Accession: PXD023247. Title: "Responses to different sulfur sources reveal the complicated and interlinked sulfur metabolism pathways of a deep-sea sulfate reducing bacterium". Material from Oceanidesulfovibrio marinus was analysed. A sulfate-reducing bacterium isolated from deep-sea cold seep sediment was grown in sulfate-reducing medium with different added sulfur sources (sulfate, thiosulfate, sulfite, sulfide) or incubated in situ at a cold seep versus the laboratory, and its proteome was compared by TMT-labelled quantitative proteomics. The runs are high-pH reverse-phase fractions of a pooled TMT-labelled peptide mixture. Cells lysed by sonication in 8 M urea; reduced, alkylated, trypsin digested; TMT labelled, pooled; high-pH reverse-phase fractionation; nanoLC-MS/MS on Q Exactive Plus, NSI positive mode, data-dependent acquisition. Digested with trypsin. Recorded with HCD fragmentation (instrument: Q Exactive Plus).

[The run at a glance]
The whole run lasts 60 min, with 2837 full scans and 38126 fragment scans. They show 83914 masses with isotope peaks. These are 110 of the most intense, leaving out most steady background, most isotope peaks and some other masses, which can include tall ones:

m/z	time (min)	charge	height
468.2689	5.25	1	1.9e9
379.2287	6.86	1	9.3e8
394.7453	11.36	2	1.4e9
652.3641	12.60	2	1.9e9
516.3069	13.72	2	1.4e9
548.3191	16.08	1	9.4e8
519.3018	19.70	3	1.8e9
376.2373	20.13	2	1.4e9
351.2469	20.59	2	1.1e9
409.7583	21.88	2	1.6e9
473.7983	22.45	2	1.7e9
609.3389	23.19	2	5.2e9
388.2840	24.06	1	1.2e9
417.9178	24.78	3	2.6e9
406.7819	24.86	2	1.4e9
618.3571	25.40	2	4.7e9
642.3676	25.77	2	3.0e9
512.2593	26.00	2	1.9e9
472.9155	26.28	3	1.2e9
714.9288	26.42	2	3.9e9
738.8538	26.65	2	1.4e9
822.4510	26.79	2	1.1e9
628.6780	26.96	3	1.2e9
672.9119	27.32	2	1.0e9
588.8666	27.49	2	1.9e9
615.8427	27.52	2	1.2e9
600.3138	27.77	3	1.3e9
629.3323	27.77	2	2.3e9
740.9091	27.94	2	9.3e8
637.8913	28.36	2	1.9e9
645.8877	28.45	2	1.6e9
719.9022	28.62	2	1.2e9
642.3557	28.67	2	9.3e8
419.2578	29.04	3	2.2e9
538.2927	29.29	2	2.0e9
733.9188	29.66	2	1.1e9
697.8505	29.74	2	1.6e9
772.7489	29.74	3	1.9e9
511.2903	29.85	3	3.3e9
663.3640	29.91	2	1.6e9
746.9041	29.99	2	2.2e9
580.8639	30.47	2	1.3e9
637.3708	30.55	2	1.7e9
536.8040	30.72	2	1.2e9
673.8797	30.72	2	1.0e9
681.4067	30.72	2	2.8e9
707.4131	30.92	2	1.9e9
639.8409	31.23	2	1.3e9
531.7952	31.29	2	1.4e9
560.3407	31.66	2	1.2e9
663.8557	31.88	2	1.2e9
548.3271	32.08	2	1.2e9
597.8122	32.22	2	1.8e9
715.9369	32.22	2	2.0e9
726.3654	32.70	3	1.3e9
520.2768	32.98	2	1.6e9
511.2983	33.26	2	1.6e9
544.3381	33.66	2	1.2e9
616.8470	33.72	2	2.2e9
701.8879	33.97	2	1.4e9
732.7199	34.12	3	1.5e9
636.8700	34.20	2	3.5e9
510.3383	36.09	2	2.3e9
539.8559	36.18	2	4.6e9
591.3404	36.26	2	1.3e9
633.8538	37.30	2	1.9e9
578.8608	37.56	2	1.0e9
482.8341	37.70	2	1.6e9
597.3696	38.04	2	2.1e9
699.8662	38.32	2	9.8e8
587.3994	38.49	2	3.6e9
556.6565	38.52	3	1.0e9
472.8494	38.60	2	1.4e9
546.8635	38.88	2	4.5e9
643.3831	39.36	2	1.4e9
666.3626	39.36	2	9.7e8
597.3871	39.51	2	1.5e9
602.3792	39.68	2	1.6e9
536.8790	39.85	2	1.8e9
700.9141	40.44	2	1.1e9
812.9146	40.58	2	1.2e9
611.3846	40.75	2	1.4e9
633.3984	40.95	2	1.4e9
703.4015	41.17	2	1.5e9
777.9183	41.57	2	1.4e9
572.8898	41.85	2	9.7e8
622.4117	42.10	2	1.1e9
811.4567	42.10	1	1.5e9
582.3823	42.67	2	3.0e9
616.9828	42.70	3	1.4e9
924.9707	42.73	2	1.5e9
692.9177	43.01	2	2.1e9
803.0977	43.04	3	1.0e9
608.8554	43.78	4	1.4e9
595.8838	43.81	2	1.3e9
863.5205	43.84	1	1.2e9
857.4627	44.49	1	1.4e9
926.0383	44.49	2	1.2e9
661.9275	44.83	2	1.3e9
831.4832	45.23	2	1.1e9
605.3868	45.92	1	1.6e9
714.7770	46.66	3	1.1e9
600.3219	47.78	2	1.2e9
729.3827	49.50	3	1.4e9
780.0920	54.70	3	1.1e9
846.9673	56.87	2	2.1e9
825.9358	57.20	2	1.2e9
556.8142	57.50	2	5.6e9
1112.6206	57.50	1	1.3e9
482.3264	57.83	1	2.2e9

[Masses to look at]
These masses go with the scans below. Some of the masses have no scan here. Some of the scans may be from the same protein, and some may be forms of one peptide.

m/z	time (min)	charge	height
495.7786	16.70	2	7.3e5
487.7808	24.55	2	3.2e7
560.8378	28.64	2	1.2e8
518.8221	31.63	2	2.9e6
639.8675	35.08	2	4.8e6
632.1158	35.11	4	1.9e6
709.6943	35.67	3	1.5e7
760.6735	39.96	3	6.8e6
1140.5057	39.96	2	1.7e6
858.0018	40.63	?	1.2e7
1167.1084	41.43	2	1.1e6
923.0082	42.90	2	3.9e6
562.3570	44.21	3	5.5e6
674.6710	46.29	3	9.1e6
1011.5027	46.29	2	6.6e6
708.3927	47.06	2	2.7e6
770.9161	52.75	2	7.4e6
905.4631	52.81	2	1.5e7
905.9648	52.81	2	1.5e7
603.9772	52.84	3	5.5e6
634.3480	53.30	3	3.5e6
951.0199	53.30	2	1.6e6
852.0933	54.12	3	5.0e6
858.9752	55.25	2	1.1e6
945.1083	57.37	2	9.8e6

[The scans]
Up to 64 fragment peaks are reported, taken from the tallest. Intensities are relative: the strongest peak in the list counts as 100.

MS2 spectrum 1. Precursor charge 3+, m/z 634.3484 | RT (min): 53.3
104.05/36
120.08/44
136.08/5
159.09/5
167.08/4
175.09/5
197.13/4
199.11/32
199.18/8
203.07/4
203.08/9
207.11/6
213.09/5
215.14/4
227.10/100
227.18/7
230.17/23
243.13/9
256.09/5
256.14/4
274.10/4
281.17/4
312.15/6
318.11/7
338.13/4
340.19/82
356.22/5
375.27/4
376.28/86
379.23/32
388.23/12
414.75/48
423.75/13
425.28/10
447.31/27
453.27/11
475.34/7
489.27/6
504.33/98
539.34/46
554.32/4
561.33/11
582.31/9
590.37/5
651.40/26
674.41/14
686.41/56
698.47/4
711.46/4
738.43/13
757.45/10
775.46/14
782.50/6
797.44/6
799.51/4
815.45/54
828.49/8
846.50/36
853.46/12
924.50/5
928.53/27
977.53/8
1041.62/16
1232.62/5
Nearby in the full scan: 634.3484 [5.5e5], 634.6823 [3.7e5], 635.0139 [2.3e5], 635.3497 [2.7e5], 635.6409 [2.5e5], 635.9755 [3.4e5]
Assignment: [+229.1629]-M[+15.9949]ALLTAMADSFGAK[+229.1629]
Estimated probability: 99%
Matched peaks: {"y3": 504.33, "y1": 376.28, "imm F": 120.08, "b6": 846.50, "imm M": 104.05, "y2": 447.31, "y4": 651.40, "cleaved tag": 230.17, "b4": 674.41, "b5": 775.46, "y5": 738.43, "y6": 853.46, "b3": 561.33, "b5-H2O": 757.45, "b7": 977.53, "b6-H2O": 828.49, "int. MAD": 318.11, "b6-CH4SO": 782.50, "b10-H2O": 1232.62, "int. ADS-H2O": 256.09, "y7": 924.50, "b5-CH4SO": 711.46, "int. ADS": 274.10}

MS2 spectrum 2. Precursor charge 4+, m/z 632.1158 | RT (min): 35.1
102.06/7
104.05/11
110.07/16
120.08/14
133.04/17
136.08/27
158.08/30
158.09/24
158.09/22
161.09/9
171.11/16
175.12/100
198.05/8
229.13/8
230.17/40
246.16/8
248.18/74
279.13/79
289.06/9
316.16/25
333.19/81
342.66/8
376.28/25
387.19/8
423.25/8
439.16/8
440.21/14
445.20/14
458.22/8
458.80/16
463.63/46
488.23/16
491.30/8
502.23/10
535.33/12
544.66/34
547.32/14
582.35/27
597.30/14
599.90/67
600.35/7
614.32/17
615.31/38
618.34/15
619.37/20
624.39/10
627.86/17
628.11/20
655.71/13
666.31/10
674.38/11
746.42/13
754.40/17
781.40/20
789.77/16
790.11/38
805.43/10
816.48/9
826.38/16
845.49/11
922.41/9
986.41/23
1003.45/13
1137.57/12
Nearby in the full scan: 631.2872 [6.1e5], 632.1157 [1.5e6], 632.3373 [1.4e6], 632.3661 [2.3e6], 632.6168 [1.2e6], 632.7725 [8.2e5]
Assignment: [+229.1629]-K[+229.1629]ITDK[+229.1629]DNEIYGIC[+57.0215]LR
Estimated probability: 75%
Matched peaks: {"y1": 175.12, "b6+++": 463.63, "cleaved tag": 230.17, "b8+++": 544.66, "b9+++": 582.35, "imm Y": 136.08, "y1-NH3": 158.09, "y6": 781.40, "parent-NH3++++ iso1": 628.11, "imm C(cam)": 133.04, "parent-NH3++++": 627.86, "b4++": 458.80, "y5": 618.34, "b11+++": 655.71, "y9": 1137.57, "y11++": 805.43, "b8++": 816.48, "imm E": 102.06}

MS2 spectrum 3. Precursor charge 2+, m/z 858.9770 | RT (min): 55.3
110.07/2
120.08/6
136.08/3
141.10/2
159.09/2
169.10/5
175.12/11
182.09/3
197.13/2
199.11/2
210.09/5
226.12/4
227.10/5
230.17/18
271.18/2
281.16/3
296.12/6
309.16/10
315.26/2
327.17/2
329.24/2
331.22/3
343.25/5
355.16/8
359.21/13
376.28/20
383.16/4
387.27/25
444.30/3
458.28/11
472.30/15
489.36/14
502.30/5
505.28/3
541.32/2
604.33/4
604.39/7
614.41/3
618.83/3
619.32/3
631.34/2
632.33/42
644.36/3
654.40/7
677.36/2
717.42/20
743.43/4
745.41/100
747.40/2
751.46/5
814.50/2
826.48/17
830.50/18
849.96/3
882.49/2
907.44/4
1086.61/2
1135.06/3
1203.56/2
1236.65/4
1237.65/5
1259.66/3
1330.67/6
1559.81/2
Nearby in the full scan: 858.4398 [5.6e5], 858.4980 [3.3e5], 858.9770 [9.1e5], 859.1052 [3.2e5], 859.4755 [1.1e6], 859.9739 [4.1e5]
Assignment: [+229.1629]-LDWVTLEEN[+0.9840]VLR
Estimated probability: 99%
Matched peaks: {"y3": 387.27, "cleaved tag": 230.17, "y1": 175.12, "b2": 458.28, "b9": 1330.67, "b1": 343.25, "y4": 502.30, "b4": 743.43, "b3": 644.36, "y10": 1259.66, "parent-H2O++": 849.96, "a1": 315.26, "b7": 1086.61, "y5": 631.34, "imm W": 159.09, "y2-NH3": 271.18}

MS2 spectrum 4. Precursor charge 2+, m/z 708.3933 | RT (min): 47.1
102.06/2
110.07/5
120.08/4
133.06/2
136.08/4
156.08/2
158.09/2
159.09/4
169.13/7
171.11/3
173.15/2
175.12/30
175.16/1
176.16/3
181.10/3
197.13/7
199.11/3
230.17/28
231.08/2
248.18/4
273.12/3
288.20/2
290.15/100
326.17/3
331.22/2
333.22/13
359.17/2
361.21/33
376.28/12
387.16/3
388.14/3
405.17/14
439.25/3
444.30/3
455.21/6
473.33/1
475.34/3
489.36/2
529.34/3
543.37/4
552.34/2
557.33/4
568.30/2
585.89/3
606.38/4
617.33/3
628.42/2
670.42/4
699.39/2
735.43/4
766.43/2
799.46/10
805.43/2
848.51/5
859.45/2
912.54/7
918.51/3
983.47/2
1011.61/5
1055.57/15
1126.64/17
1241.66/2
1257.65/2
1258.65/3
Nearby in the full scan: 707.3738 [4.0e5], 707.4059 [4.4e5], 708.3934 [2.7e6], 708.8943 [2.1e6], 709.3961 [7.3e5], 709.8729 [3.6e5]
Assignment: [+229.1629]-MPVLEIVN[+0.9840]DR
Estimated probability: 99%
Matched peaks: {"y2": 290.15, "b1": 361.21, "y1": 175.12, "cleaved tag": 230.17, "b8": 1126.64, "y9": 1055.57, "y3": 405.17, "a1": 333.22, "b5": 799.46, "b6": 912.54, "int. PV-CO": 169.13, "int. PV": 197.13, "b7": 1011.61, "b3": 557.33, "b4": 670.42, "int. PVLE": 439.25, "y3-NH3": 388.14, "y5": 617.33, "y3-H2O": 387.16, "a3": 529.34, "y2-NH3": 273.12, "y1-NH3": 158.09, "b9": 1241.66, "int. PVLEI": 552.34, "imm E": 102.06, "y7": 859.45, "parent-H2O++": 699.39}

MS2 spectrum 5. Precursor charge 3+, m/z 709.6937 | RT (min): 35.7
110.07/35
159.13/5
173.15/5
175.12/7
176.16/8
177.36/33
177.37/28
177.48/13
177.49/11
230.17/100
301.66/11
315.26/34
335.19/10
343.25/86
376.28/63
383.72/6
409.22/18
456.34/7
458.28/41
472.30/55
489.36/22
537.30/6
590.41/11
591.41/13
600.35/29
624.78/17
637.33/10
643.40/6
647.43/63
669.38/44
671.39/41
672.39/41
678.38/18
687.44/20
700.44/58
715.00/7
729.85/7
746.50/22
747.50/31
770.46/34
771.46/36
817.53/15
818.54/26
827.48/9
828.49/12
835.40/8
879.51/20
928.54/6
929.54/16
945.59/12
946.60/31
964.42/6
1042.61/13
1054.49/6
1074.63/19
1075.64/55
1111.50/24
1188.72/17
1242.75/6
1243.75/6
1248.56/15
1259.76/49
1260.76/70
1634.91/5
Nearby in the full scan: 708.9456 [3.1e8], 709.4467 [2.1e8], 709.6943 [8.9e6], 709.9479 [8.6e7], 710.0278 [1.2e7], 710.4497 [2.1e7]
Assignment: [+229.1629]-IDPNPLHGNSTDLDSFR
Estimated probability: 99%
Matched peaks: {"cleaved tag": 230.17, "b1": 343.25, "b4": 669.38, "b2": 458.28, "imm H": 110.07, "a1": 315.26, "y10": 1111.50, "b6": 879.51, "y3": 409.22, "y11++": 624.78, "y11": 1248.56, "y5": 637.33, "y15++": 835.40, "y1": 175.12, "y13++": 729.85, "b8++": 537.30, "y9": 1054.49}
Likely interfering peptide: [+229.1629]-IEQAVGTLK[+229.1629] (2+, m/z 708.95): y1 376.28, b2 472.30, y2 489.36, y3 590.41, b3 600.35, y4 647.43, b4 671.39, y5 746.50, b5 770.46, y6 817.53, b6 827.48, y7 945.59, y8 1074.63

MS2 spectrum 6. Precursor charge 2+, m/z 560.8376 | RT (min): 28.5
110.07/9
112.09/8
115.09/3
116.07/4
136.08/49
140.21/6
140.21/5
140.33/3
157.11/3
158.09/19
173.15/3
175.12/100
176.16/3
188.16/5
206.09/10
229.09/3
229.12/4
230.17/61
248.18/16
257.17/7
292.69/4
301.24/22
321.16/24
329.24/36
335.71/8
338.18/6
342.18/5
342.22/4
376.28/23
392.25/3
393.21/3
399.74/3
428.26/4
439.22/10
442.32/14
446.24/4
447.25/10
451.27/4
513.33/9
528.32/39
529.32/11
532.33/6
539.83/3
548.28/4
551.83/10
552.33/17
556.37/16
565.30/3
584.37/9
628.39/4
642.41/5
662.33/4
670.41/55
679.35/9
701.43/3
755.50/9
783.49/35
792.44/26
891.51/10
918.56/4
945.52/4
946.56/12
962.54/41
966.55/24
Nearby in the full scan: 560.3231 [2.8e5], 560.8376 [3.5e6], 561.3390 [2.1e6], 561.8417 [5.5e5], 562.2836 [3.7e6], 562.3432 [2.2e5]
Assignment: [+229.1629]-VINNLYR
Estimated probability: 99%
Matched peaks: {"y1": 175.12, "cleaved tag": 230.17, "b4": 670.41, "imm Y": 136.08, "b1": 329.24, "b5": 783.49, "y6": 792.44, "y2-NH3": 321.16, "a1": 301.24, "y1-NH3": 158.09, "parent-NH3++": 552.33, "b3": 556.37, "b2": 442.32, "b6": 946.56, "parent-H2O++": 551.83, "y5": 679.35, "a5": 755.50, "imm R-NH3": 112.09, "y2": 338.18, "int. INN": 342.18, "a4": 642.41, "a6": 918.56, "y3": 451.27, "y5-NH3": 662.33, "y4-NH3": 548.28, "y1-H2O": 157.11, "y4": 565.30, "int. NN": 229.09}

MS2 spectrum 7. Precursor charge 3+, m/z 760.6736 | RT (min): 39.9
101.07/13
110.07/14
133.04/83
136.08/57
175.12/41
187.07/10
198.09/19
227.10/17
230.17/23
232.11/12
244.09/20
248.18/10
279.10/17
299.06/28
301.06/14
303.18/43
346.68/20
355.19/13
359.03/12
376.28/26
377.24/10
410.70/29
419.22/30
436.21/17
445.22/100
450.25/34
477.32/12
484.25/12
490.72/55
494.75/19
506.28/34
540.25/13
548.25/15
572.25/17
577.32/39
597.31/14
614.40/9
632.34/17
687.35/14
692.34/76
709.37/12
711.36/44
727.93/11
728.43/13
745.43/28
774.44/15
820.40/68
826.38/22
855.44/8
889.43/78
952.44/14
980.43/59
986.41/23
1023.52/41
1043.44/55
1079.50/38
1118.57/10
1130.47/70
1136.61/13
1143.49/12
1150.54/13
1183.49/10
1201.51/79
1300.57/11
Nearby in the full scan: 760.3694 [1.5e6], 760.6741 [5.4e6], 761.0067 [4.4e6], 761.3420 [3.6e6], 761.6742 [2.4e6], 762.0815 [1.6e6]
Assignment: [+229.1629]-FEADQC[+57.0215]VASGC[+57.0215]DNFFGAR
Estimated probability: 99%
Matched peaks: {"imm C(cam)": 133.04, "y11": 1201.51, "b4": 692.34, "y10": 1130.47, "b5": 820.40, "b6": 980.43, "y9": 1043.44, "y6": 711.36, "y3": 303.18, "y1": 175.12, "b3": 577.32, "b7": 1079.50, "y4": 450.25, "b2": 506.28, "y8": 986.41, "cleaved tag": 230.17, "y7": 826.38, "int. DQ": 244.09, "y5": 597.31, "a6": 952.44, "b8": 1150.54, "imm Q": 101.07, "y12": 1300.57, "b1": 377.24, "y11-H2O": 1183.49, "int. AD": 187.07}

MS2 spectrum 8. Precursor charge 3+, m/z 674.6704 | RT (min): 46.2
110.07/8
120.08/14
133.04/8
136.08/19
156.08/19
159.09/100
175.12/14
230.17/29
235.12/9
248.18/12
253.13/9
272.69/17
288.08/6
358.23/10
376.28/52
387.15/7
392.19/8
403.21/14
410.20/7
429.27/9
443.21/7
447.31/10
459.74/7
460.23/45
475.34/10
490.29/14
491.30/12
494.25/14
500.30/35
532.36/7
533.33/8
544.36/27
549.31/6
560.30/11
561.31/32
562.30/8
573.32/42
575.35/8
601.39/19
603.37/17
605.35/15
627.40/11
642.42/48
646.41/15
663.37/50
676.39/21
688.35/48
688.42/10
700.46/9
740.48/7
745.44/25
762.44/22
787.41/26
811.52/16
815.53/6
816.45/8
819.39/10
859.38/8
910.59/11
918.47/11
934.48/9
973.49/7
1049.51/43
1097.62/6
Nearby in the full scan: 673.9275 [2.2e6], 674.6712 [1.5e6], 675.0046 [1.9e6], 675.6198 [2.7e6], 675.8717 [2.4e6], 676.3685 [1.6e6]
Assignment: [+229.1629]-QAAYVGDDWVDIGPMR
Estimated probability: 99%
Matched peaks: {"imm W": 159.09, "b4": 663.37, "y6": 688.35, "y4": 460.23, "b8": 1049.51, "y5": 573.32, "b3": 500.30, "cleaved tag": 230.17, "y7": 787.41, "b5": 762.44, "imm Y": 136.08, "y3": 403.21, "y1": 175.12, "b1": 358.23, "b7": 934.48, "b2": 429.27, "y4-NH3": 443.21, "y8": 973.49, "int. VGDD": 387.15, "int. GDD": 288.08}

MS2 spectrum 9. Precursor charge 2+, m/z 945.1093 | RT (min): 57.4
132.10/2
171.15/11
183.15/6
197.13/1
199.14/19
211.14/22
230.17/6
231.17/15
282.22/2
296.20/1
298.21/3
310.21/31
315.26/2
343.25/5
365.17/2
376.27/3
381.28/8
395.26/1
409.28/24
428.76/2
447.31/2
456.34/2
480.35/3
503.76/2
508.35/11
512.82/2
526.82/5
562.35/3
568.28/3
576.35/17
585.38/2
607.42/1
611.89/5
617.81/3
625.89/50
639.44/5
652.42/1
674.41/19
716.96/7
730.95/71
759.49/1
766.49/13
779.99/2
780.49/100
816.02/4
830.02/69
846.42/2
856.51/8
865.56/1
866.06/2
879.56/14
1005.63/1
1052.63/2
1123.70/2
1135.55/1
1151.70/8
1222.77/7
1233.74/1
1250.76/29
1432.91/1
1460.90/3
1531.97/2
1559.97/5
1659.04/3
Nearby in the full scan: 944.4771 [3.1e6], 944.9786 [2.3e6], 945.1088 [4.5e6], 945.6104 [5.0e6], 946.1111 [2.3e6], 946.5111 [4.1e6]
Assignment: [+229.1629]-ILERDPVVVPLVVVI
Estimated probability: 99%
Matched peaks: {"b12++": 780.49, "b11++": 730.95, "b13++": 830.02, "b9++": 625.89, "int. VPL": 310.21, "b9": 1250.76, "int. VVPL": 409.28, "int. PL": 211.14, "b10++": 674.41, "int. VV": 199.14, "b8++": 576.35, "y2": 231.17, "b14++": 879.56, "int. VV-CO": 171.15, "int. PLVVV": 508.35, "b8": 1151.70, "b5": 856.51, "a9": 1222.77, "int. PL-CO": 183.15, "cleaved tag": 230.17, "b1": 343.25, "y6": 639.44, "b12": 1559.97, "b7++": 526.82, "b11": 1460.90, "b13": 1659.04, "int. VVV": 298.21, "a1": 315.26, "b7": 1052.63, "a12": 1531.97, "b3": 585.38, "a8": 1123.70, "b2": 456.34, "y1": 132.10, "int. PVV": 296.20, "a11": 1432.91, "int. PV": 197.13, "b9-NH3": 1233.74, "int. PVVV": 395.26}

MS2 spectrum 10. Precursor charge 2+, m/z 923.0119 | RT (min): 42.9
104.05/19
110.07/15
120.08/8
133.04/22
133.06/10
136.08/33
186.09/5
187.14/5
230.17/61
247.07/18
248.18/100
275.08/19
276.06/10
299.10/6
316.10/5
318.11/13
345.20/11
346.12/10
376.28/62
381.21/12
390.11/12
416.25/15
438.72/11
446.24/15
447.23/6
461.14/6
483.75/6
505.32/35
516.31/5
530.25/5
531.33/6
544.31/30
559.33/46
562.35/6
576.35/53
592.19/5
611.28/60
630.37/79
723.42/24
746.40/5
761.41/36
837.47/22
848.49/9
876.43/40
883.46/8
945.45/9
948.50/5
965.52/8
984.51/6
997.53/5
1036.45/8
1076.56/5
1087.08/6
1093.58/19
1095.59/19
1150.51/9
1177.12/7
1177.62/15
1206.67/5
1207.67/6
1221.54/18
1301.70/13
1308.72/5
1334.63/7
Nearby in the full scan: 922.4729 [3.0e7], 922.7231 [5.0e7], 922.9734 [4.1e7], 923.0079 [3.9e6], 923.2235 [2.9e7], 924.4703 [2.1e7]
Assignment: [+229.1629]-WQPQLDSQAWK[+229.1629]
Estimated probability: 55%
Matched peaks: {"y1": 376.28, "cleaved tag": 230.17, "b2": 544.31, "b1": 416.25, "y9": 1301.70, "y5": 848.49, "y2": 562.35, "b6": 997.53, "a2": 516.31}

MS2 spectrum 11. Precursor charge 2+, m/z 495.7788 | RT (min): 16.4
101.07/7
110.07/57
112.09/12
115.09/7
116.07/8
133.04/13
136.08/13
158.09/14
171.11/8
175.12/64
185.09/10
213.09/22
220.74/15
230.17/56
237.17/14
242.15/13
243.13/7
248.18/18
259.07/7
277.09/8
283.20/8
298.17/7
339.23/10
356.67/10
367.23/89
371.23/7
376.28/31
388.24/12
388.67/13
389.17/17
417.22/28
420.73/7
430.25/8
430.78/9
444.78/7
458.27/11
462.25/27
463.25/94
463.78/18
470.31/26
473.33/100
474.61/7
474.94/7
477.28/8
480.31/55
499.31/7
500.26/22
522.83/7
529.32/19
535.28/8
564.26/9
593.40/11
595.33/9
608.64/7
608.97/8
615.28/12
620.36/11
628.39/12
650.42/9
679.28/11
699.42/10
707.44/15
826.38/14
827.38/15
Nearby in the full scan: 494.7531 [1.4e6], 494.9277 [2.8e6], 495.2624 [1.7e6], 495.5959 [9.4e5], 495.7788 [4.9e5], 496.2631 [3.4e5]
Assignment: AGLEM[+15.9949]PK[+229.1629]
Estimated probability: 50%
Matched peaks: {"y2": 473.33, "cleaved tag": 230.17, "y1": 376.28, "b3": 242.15, "b6": 615.28, "y3": 620.36, "a2": 101.07}

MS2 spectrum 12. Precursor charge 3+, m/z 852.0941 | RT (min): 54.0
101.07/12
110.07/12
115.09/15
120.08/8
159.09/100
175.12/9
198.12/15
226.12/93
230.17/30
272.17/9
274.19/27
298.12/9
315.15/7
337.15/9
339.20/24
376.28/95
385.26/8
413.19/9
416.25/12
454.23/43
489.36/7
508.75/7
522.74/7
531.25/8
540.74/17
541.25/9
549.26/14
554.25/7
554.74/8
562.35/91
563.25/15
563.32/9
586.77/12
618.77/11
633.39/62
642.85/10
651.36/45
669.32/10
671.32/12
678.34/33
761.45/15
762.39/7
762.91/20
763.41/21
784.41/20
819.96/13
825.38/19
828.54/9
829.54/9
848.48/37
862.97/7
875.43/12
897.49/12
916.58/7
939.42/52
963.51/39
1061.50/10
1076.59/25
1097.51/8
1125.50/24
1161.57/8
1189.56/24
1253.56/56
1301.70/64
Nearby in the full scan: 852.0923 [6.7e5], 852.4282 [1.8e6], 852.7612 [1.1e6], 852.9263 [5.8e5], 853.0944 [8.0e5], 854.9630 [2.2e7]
Assignment: [+229.1629]-WFDM[+15.9949]NWQPQLDSQAWK[+229.1629]
Estimated probability: 99%
Matched peaks: {"imm W": 159.09, "y1": 376.28, "int. QP": 226.12, "y2": 562.35, "y9": 1301.70, "y3": 633.39, "b7": 1253.56, "b5": 939.42, "y9++": 651.36, "int. PQLD": 454.23, "y6": 963.51, "y5": 848.48, "b3": 678.34, "cleaved tag": 230.17, "y7": 1076.59, "b7-CH4SO": 1189.56, "b6": 1125.50, "int. PQL": 339.20, "b4": 825.38, "y4": 761.45, "int. QP-CO": 198.12, "imm Q": 101.07, "b5-CH4SO": 875.43, "b1": 416.25, "y9-NH3++": 642.85, "y15-NH3++": 1061.50, "int. PQLDSQ": 669.32, "b2": 563.32, "a6": 1097.51, "imm F": 120.08, "int. WQ": 315.15}

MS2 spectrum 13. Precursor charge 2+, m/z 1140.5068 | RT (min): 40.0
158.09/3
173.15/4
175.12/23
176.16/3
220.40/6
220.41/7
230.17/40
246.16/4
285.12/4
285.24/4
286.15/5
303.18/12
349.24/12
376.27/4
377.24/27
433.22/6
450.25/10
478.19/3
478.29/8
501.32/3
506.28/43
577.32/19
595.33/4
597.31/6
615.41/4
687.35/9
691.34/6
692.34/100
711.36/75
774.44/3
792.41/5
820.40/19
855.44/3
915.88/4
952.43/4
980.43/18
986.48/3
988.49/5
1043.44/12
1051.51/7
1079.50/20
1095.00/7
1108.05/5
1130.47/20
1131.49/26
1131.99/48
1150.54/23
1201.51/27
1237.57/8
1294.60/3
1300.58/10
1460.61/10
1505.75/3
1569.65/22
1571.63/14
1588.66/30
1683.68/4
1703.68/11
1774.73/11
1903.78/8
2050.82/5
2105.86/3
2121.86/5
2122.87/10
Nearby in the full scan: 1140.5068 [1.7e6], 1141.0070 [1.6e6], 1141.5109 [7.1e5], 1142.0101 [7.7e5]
The same neutral mass as scan 7, in a different charge state and at about the same time. The peaks in common include scan 7's y3, y4, y5, y6, y9, y10, y11 and y12.
Assignment: [+229.1629]-FEADQC[+57.0215]VASGC[+57.0215]DNFFGAR
Estimated probability: 99%
Matched peaks: {"b4": 692.34, "y6": 711.36, "parent-NH3++": 1131.99, "b2": 506.28, "cleaved tag": 230.17, "y14": 1588.66, "y11": 1201.51, "b1": 377.24, "parent-H2O++": 1131.49, "y1": 175.12, "b8": 1150.54, "b12": 1569.65, "b7": 1079.50, "y10": 1130.47, "b3": 577.32, "b5": 820.40, "b6": 980.43, "y14-NH3": 1571.63, "y9": 1043.44, "a1": 349.24, "y3": 303.18, "y16": 1774.73, "y15": 1703.68, "y4": 450.25, "y12": 1300.58, "y13": 1460.61, "y17": 1903.78, "a2": 478.29, "b9": 1237.57, "a7": 1051.51, "y4-NH3": 433.22, "y5": 597.31, "y3-NH3": 286.15, "a5": 792.41, "a6": 952.43, "y2": 246.16, "b13": 1683.68, "b10": 1294.60, "y1-NH3": 158.09}

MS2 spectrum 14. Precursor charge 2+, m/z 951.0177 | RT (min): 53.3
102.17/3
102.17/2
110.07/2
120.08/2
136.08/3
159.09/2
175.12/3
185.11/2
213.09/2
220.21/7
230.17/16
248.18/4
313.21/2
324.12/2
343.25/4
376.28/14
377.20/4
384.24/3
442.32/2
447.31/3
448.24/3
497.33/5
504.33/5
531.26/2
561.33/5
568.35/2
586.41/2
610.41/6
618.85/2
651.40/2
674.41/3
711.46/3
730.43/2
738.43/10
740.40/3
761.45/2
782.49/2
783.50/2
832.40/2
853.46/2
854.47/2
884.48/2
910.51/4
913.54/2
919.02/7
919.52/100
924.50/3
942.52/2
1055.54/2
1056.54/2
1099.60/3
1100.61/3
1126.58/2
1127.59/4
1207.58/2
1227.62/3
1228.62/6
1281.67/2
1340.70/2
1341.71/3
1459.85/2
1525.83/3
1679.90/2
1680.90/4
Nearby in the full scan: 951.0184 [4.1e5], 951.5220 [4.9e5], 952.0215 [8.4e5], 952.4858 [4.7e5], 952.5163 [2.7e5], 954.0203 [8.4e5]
Same neutral mass as scan 1, at another charge and at about the same time. Recurring here: scan 1's b4, y1, y2, y3, y4, y5, y6 and y7.
Assignment: [+229.1629]-M[+15.9949]ALLTAMADSFGAK[+229.1629]
Estimated probability: 99%
Matched peaks: {"cleaved tag": 230.17, "y1": 376.28, "y5": 738.43, "parent-CH4SO++": 919.02, "b4-CH4SO": 610.41, "b3-CH4SO": 497.33, "b3": 561.33, "y3": 504.33, "b1": 377.20, "b2-CH4SO": 384.24, "b5-CH4SO": 711.46, "b4": 674.41, "y2": 447.31, "y10": 1227.62, "y7": 924.50, "b9-CH4SO iso1": 1100.61, "b9-CH4SO": 1099.60, "b2": 448.24, "y11 iso1": 1341.71, "y4": 651.40, "y11": 1340.70, "imm F": 120.08, "y6 iso1": 854.47, "y6": 853.46, "y8 iso1": 1056.54, "y9": 1126.58, "b7-CH4SO": 913.54, "y8": 1055.54, "b6-CH4SO": 782.49}

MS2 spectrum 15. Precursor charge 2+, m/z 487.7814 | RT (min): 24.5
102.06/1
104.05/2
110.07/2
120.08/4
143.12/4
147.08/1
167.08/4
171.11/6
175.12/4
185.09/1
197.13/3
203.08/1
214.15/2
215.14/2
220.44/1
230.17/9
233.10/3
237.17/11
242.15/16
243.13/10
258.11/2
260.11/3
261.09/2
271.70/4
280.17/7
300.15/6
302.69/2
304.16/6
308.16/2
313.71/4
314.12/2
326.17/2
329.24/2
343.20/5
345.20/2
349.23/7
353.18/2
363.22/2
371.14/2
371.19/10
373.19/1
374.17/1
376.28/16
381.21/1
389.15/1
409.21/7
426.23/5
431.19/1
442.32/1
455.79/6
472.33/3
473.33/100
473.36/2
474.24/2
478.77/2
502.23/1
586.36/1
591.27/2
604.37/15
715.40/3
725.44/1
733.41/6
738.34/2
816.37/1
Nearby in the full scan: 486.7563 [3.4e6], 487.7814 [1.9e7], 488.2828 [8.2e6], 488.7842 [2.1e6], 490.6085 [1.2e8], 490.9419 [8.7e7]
Assignment: AGLEMPK[+229.1629]
Estimated probability: 90%
Matched peaks: {"y2": 473.33, "b3": 242.15, "y1": 376.28, "y3": 604.37, "int. LE": 243.13, "b4": 371.19, "cleaved tag": 230.17, "y4": 733.41, "int. GL": 171.11, "int. GLE": 300.15, "a4": 343.20, "int. GL-CO": 143.12, "int. EM-CO": 233.10, "y4-H2O": 715.40, "int. EM": 261.09, "imm M": 104.05, "int. LE-CO": 215.14, "b4-H2O": 353.18, "parent-H2O++": 478.77, "a3": 214.15, "a5": 474.24, "imm E": 102.06, "int. LEM": 374.17, "y3-H2O": 586.36, "b5": 502.23, "int. GLEM": 431.19}

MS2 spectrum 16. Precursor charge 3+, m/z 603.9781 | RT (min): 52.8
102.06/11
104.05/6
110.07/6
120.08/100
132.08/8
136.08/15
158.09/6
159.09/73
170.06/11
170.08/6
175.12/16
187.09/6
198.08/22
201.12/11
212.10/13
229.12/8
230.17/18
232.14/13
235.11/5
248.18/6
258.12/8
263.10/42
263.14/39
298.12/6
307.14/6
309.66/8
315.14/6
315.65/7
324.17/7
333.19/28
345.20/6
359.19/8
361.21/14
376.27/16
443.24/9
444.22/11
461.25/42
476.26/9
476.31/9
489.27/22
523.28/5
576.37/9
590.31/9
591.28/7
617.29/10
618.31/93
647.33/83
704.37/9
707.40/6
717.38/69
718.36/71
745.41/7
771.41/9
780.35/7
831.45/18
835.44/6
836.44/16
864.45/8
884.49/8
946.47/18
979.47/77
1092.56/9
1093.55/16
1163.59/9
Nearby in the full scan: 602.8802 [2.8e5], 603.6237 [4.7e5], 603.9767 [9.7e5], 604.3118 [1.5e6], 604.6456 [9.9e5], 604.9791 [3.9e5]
Assignment: [+229.1629]-MQEVFDLAWQTGR
Estimated probability: 99%
Matched peaks: {"imm F": 120.08, "b3": 618.31, "y5": 647.33, "b6": 979.47, "imm W": 159.09, "y6": 718.36, "b4": 717.38, "int. FD": 263.10, "y4": 461.25, "y3": 333.19, "b2": 489.27, "cleaved tag": 230.17, "y7": 831.45, "y8": 946.47, "y1": 175.12, "y9": 1093.55, "b1": 361.21, "y2": 232.14, "imm E": 102.06, "int. EV-CO": 201.12, "y4-NH3": 444.22, "y4-H2O": 443.24, "a3": 590.31, "b8": 1163.59, "b7": 1092.56, "int. AW": 258.12, "int. EV": 229.12, "b5": 864.45, "y5++": 324.17, "y5-NH3++": 315.65, "imm M": 104.05, "int. WQ": 315.14, "y1-NH3": 158.09, "int. FD-CO": 235.11}

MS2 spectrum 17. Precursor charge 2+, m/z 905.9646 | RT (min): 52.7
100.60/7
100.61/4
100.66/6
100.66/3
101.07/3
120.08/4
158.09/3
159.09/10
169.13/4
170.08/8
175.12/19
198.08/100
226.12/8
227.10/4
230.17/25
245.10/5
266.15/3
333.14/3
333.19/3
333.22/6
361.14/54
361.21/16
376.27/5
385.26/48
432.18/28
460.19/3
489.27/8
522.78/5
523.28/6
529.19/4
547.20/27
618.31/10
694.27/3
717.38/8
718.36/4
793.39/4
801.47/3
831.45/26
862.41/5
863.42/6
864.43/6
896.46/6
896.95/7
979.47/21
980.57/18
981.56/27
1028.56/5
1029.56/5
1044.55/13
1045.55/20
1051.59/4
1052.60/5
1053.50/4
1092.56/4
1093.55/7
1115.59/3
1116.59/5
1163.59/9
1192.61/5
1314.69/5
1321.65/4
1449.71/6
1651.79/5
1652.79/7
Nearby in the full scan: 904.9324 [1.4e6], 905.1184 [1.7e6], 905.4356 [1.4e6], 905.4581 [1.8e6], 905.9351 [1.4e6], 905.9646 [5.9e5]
Assignment: [+229.1629]-MQEVFDLAWQTGR via the M+1 peak
Estimated probability: 99%
Matched peaks: {"y7": 831.45, "cleaved tag": 230.17, "b6": 979.47, "y1": 175.12, "b1": 361.21, "b3": 618.31, "imm W": 159.09, "b8": 1163.59, "b4": 717.38, "b2": 489.27, "parent-NH3++": 896.95, "y9": 1093.55, "a1": 333.22, "y12": 1449.71, "parent-H2O++": 896.46, "y10": 1192.61, "y6": 718.36, "imm F": 120.08, "b7": 1092.56, "y11": 1321.65, "y3": 333.19, "y1-NH3": 158.09, "imm Q": 101.07}

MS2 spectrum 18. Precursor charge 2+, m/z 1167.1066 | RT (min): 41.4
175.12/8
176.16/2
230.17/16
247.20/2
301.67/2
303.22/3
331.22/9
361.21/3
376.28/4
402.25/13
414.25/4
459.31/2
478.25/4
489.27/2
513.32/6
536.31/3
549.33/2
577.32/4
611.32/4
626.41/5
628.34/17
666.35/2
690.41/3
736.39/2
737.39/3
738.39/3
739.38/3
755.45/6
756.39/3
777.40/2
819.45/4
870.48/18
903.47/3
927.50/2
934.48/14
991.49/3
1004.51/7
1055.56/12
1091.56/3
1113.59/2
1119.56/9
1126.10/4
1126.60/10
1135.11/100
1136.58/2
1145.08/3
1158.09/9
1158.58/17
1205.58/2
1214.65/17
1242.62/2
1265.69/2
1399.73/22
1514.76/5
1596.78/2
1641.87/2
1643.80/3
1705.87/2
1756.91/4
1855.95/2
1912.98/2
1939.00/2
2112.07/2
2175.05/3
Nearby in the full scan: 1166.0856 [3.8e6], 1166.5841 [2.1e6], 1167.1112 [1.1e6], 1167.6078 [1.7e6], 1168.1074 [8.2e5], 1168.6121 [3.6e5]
Assignment: [+229.1629]-TM[+15.9949]VLEDGQPITFQPEGGIR
Estimated probability: 99%
Matched peaks: {"parent-CH4SO++": 1135.11, "y13": 1399.73, "b6-CH4SO": 870.48, "parent-NH3++": 1158.58, "y11": 1214.65, "y6": 628.34, "cleaved tag": 230.17, "b6": 934.48, "y4": 402.25, "b8-CH4SO": 1055.56, "parent-H2O++": 1158.09, "b8": 1119.56, "b1": 331.22, "y1": 175.12, "y9": 1004.51, "b5-CH4SO": 755.45, "b3-CH4SO": 513.32, "b4-CH4SO": 626.41, "y14": 1514.76, "b3": 577.32, "y6-NH3": 611.32, "b2": 478.25, "b2-CH4SO": 414.25, "b5": 819.45, "a8": 1091.56, "y7": 756.39, "y15": 1643.80, "y8": 903.47, "b4": 690.41, "y7-H2O": 738.39, "b7": 991.49, "a1": 303.22, "b10-CH4SO": 1265.69, "b13-CH4SO": 1641.87, "a3": 549.33, "b7-CH4SO": 927.50, "b13": 1705.87, "y17": 1855.95}

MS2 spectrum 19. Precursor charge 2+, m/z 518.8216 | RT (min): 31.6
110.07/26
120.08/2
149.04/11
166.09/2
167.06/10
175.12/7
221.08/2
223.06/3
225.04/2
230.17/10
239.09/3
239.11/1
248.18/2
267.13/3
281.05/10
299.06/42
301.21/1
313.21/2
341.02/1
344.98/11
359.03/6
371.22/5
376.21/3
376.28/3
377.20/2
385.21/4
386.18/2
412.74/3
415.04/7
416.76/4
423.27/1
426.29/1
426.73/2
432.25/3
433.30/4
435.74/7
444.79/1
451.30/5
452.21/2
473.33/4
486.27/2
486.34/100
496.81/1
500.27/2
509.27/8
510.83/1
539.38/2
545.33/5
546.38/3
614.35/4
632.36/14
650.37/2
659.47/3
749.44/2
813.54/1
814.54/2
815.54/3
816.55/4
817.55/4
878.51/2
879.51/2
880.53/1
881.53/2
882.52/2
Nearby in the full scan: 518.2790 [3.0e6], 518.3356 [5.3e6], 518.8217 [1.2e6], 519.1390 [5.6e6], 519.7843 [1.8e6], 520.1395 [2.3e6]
Assignment: [+229.1629]-TATFVLR
Estimated probability: 45%
Matched peaks: {"b4-H2O": 632.36, "cleaved tag": 230.17, "y1": 175.12, "b4": 650.37, "b5": 749.44, "imm F": 120.08}

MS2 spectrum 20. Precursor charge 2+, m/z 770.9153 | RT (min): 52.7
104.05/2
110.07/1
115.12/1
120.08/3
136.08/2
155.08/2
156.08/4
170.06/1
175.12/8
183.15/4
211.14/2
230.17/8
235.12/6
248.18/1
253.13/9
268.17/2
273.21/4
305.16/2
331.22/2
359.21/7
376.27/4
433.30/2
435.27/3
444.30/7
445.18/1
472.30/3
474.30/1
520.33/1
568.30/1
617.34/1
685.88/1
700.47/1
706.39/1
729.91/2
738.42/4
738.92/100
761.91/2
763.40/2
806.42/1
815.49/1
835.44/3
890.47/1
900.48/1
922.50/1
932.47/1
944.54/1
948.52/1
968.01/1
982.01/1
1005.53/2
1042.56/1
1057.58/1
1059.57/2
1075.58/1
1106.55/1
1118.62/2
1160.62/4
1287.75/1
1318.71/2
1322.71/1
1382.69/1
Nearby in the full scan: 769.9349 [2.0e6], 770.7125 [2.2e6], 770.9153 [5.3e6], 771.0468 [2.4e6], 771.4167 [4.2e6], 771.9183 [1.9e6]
Assignment: [+229.1629]-EIM[+15.9949]SALSEIFR
Estimated probability: 99%
Matched peaks: {"parent-CH4SO++": 738.92, "y1": 175.12, "cleaved tag": 230.17, "a2": 444.30, "b1": 359.21, "y3": 435.27, "imm F": 120.08, "b2": 472.30, "a1": 331.22, "parent-H2O++": 761.91, "y9-CH4SO": 1005.53, "y2-NH3": 305.16, "y10-CH4SO": 1118.62, "imm M": 104.05, "b8": 1106.55, "b8-CH4SO": 1042.56, "y8": 922.50}

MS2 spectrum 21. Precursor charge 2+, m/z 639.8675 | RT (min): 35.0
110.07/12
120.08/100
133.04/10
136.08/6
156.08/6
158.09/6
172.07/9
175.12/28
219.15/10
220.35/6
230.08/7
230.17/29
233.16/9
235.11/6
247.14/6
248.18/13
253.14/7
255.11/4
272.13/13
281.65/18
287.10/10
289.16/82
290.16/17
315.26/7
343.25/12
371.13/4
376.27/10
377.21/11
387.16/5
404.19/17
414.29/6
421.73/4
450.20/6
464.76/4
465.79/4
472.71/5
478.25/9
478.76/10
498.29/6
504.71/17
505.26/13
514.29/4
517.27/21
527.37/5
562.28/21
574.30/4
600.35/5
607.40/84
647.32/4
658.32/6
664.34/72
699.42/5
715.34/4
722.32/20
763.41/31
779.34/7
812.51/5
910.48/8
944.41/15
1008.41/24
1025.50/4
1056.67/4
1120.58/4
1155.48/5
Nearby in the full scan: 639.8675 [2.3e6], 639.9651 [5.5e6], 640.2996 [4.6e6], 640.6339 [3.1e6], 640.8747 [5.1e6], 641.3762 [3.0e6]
Assignment: [+229.1629]-LGAEVLYER
Estimated probability: 90%
Matched peaks: {"cleaved tag": 230.17, "y1": 175.12, "b1": 343.25, "a1": 315.26, "y1-NH3": 158.09, "imm Y": 136.08, "y3-NH3": 450.20, "b6": 812.51, "b4": 600.35, "b5": 699.42}
Likely interfering peptide: [+229.1629]-M[+15.9949]QGC[+57.0215]GNDFVFIDNR (3+, m/z 639.97): y2 289.16, y3 404.19, b2 505.26, y4 517.27, b3 562.28, y5 664.34, b4 722.32, y6 763.41, b5 779.34, y7 910.48, b7 1008.41, y8 1025.50, b8 1155.48

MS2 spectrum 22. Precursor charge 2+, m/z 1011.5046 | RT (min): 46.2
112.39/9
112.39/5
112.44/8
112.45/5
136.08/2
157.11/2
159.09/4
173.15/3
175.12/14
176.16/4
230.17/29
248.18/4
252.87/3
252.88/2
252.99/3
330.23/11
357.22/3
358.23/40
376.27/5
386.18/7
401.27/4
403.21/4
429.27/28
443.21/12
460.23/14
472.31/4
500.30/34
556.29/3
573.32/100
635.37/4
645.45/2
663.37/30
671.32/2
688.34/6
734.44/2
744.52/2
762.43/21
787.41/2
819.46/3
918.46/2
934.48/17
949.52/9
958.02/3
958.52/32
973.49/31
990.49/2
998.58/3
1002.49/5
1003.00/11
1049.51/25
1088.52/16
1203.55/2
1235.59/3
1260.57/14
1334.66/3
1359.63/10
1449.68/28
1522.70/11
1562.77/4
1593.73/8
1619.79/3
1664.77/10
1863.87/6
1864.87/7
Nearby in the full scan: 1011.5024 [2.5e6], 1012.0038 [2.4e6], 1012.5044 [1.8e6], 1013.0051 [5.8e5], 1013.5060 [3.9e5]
Same neutral mass as scan 8, in a different charge state and at about the same time. Recurring here: scan 8's b8, y1, y3, y4, y5, y6, y7 and y8.
Assignment: [+229.1629]-QAAYVGDDWVDIGPMR
Estimated probability: 99%
Matched peaks: {"y5": 573.32, "b1": 358.23, "b3": 500.30, "y8": 973.49, "b4": 663.37, "cleaved tag": 230.17, "b11": 1449.68, "b2": 429.27, "b8": 1049.51, "b5": 762.43, "b7": 934.48, "y9": 1088.52, "y4": 460.23, "y11": 1260.57, "y1": 175.12, "y4-NH3": 443.21, "parent-NH3++": 1003.00, "a1": 330.23, "y13": 1522.70, "y15": 1664.77, "y12": 1359.63, "y14": 1593.73, "y3-NH3": 386.18, "y6": 688.34, "parent-H2O++": 1002.49, "b12": 1562.77, "a2": 401.27, "imm W": 159.09, "y3": 403.21, "a4": 635.37, "a3": 472.31, "b6": 819.46, "b10": 1334.66, "y5-NH3": 556.29, "b9": 1235.59, "b13": 1619.79, "y7": 787.41, "y10": 1203.55, "a5": 734.44, "y6-NH3": 671.32, "y1-H2O": 157.11, "imm Y": 136.08}

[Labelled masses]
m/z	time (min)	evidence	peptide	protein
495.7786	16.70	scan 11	AGLEM[+15.9949]PK[+229.1629] (uncertain)	Sugar ABC transporter substrate-binding protein (A0ABX6NKW4), if the peptide is right
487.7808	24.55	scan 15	AGLEMPK[+229.1629]	Sugar ABC transporter substrate-binding protein (A0ABX6NKW4)
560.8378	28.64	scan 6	[+229.1629]-VINNLYR	rnj
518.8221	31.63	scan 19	[+229.1629]-TATFVLR (only a guess)	Glycerol dehydrogenase (A0A6P1ZBV2), if the peptide is right
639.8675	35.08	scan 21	[+229.1629]-LGAEVLYER	rnj
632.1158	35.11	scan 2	[+229.1629]-K[+229.1629]ITDK[+229.1629]DNEIYGIC[+57.0215]LR (uncertain)	Sugar ABC transporter substrate-binding protein (A0ABX6NKW4), if the peptide is right
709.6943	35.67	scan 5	[+229.1629]-IDPNPLHGNSTDLDSFR	rnj
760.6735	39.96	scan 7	[+229.1629]-FEADQC[+57.0215]VASGC[+57.0215]DNFFGAR	Glycerol dehydrogenase (A0A6P1ZBV2)
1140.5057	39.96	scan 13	[+229.1629]-FEADQC[+57.0215]VASGC[+57.0215]DNFFGAR	Glycerol dehydrogenase (A0A6P1ZBV2)
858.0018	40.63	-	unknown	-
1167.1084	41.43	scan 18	[+229.1629]-TM[+15.9949]VLEDGQPITFQPEGGIR	rnj
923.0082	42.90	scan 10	[+229.1629]-WQPQLDSQAWK[+229.1629] (uncertain)	Sugar ABC transporter substrate-binding protein (A0ABX6NKW4), if the peptide is right
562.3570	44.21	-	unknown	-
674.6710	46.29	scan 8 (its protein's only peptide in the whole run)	[+229.1629]-QAAYVGDDWVDIGPMR	Phenylphosphate carboxylase subunit delta (A0A6P1ZB04) (rests on one peptide)
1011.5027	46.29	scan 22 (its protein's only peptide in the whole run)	[+229.1629]-QAAYVGDDWVDIGPMR	Phenylphosphate carboxylase subunit delta (A0A6P1ZB04) (rests on one peptide)
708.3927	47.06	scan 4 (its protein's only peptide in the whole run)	[+229.1629]-MPVLEIVN[+0.9840]DR	fliM (rests on one peptide)
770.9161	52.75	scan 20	[+229.1629]-EIM[+15.9949]SALSEIFR	rnj
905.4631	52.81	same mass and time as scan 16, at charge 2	[+229.1629]-MQEVFDLAWQTGR	rnj
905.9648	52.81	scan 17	[+229.1629]-MQEVFDLAWQTGR via the M+1 peak	rnj
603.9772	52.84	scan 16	[+229.1629]-MQEVFDLAWQTGR	rnj
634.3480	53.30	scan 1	[+229.1629]-M[+15.9949]ALLTAMADSFGAK[+229.1629]	Sugar ABC transporter substrate-binding protein (A0ABX6NKW4)
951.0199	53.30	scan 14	[+229.1629]-M[+15.9949]ALLTAMADSFGAK[+229.1629]	Sugar ABC transporter substrate-binding protein (A0ABX6NKW4)
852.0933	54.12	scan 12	[+229.1629]-WFDM[+15.9949]NWQPQLDSQAWK[+229.1629]	Sugar ABC transporter substrate-binding protein (A0ABX6NKW4)
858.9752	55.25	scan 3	[+229.1629]-LDWVTLEEN[+0.9840]VLR	Sugar ABC transporter substrate-binding protein (A0ABX6NKW4)
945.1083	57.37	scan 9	[+229.1629]-ILERDPVVVPLVVVI	rnj

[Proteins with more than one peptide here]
- Scans 1, 3, 12, 14 and 15: 4 peptides of Sugar ABC transporter substrate-binding protein (E8L03_11650, A0ABX6NKW4). These scans cover residues 44-55, 139-145 and 181-210 of its 426 residues. Scans 2, 10 and 11 may belong here too.
- Scans 5, 6, 9, 16, 17, 18, 20 and 21: 7 peptides of Ribonuclease J (rnj, A0ABX6NHR6). These scans cover residues 165-181, 209-219, 237-249, 343-358, 412-430 and 538-552 of its 552 residues.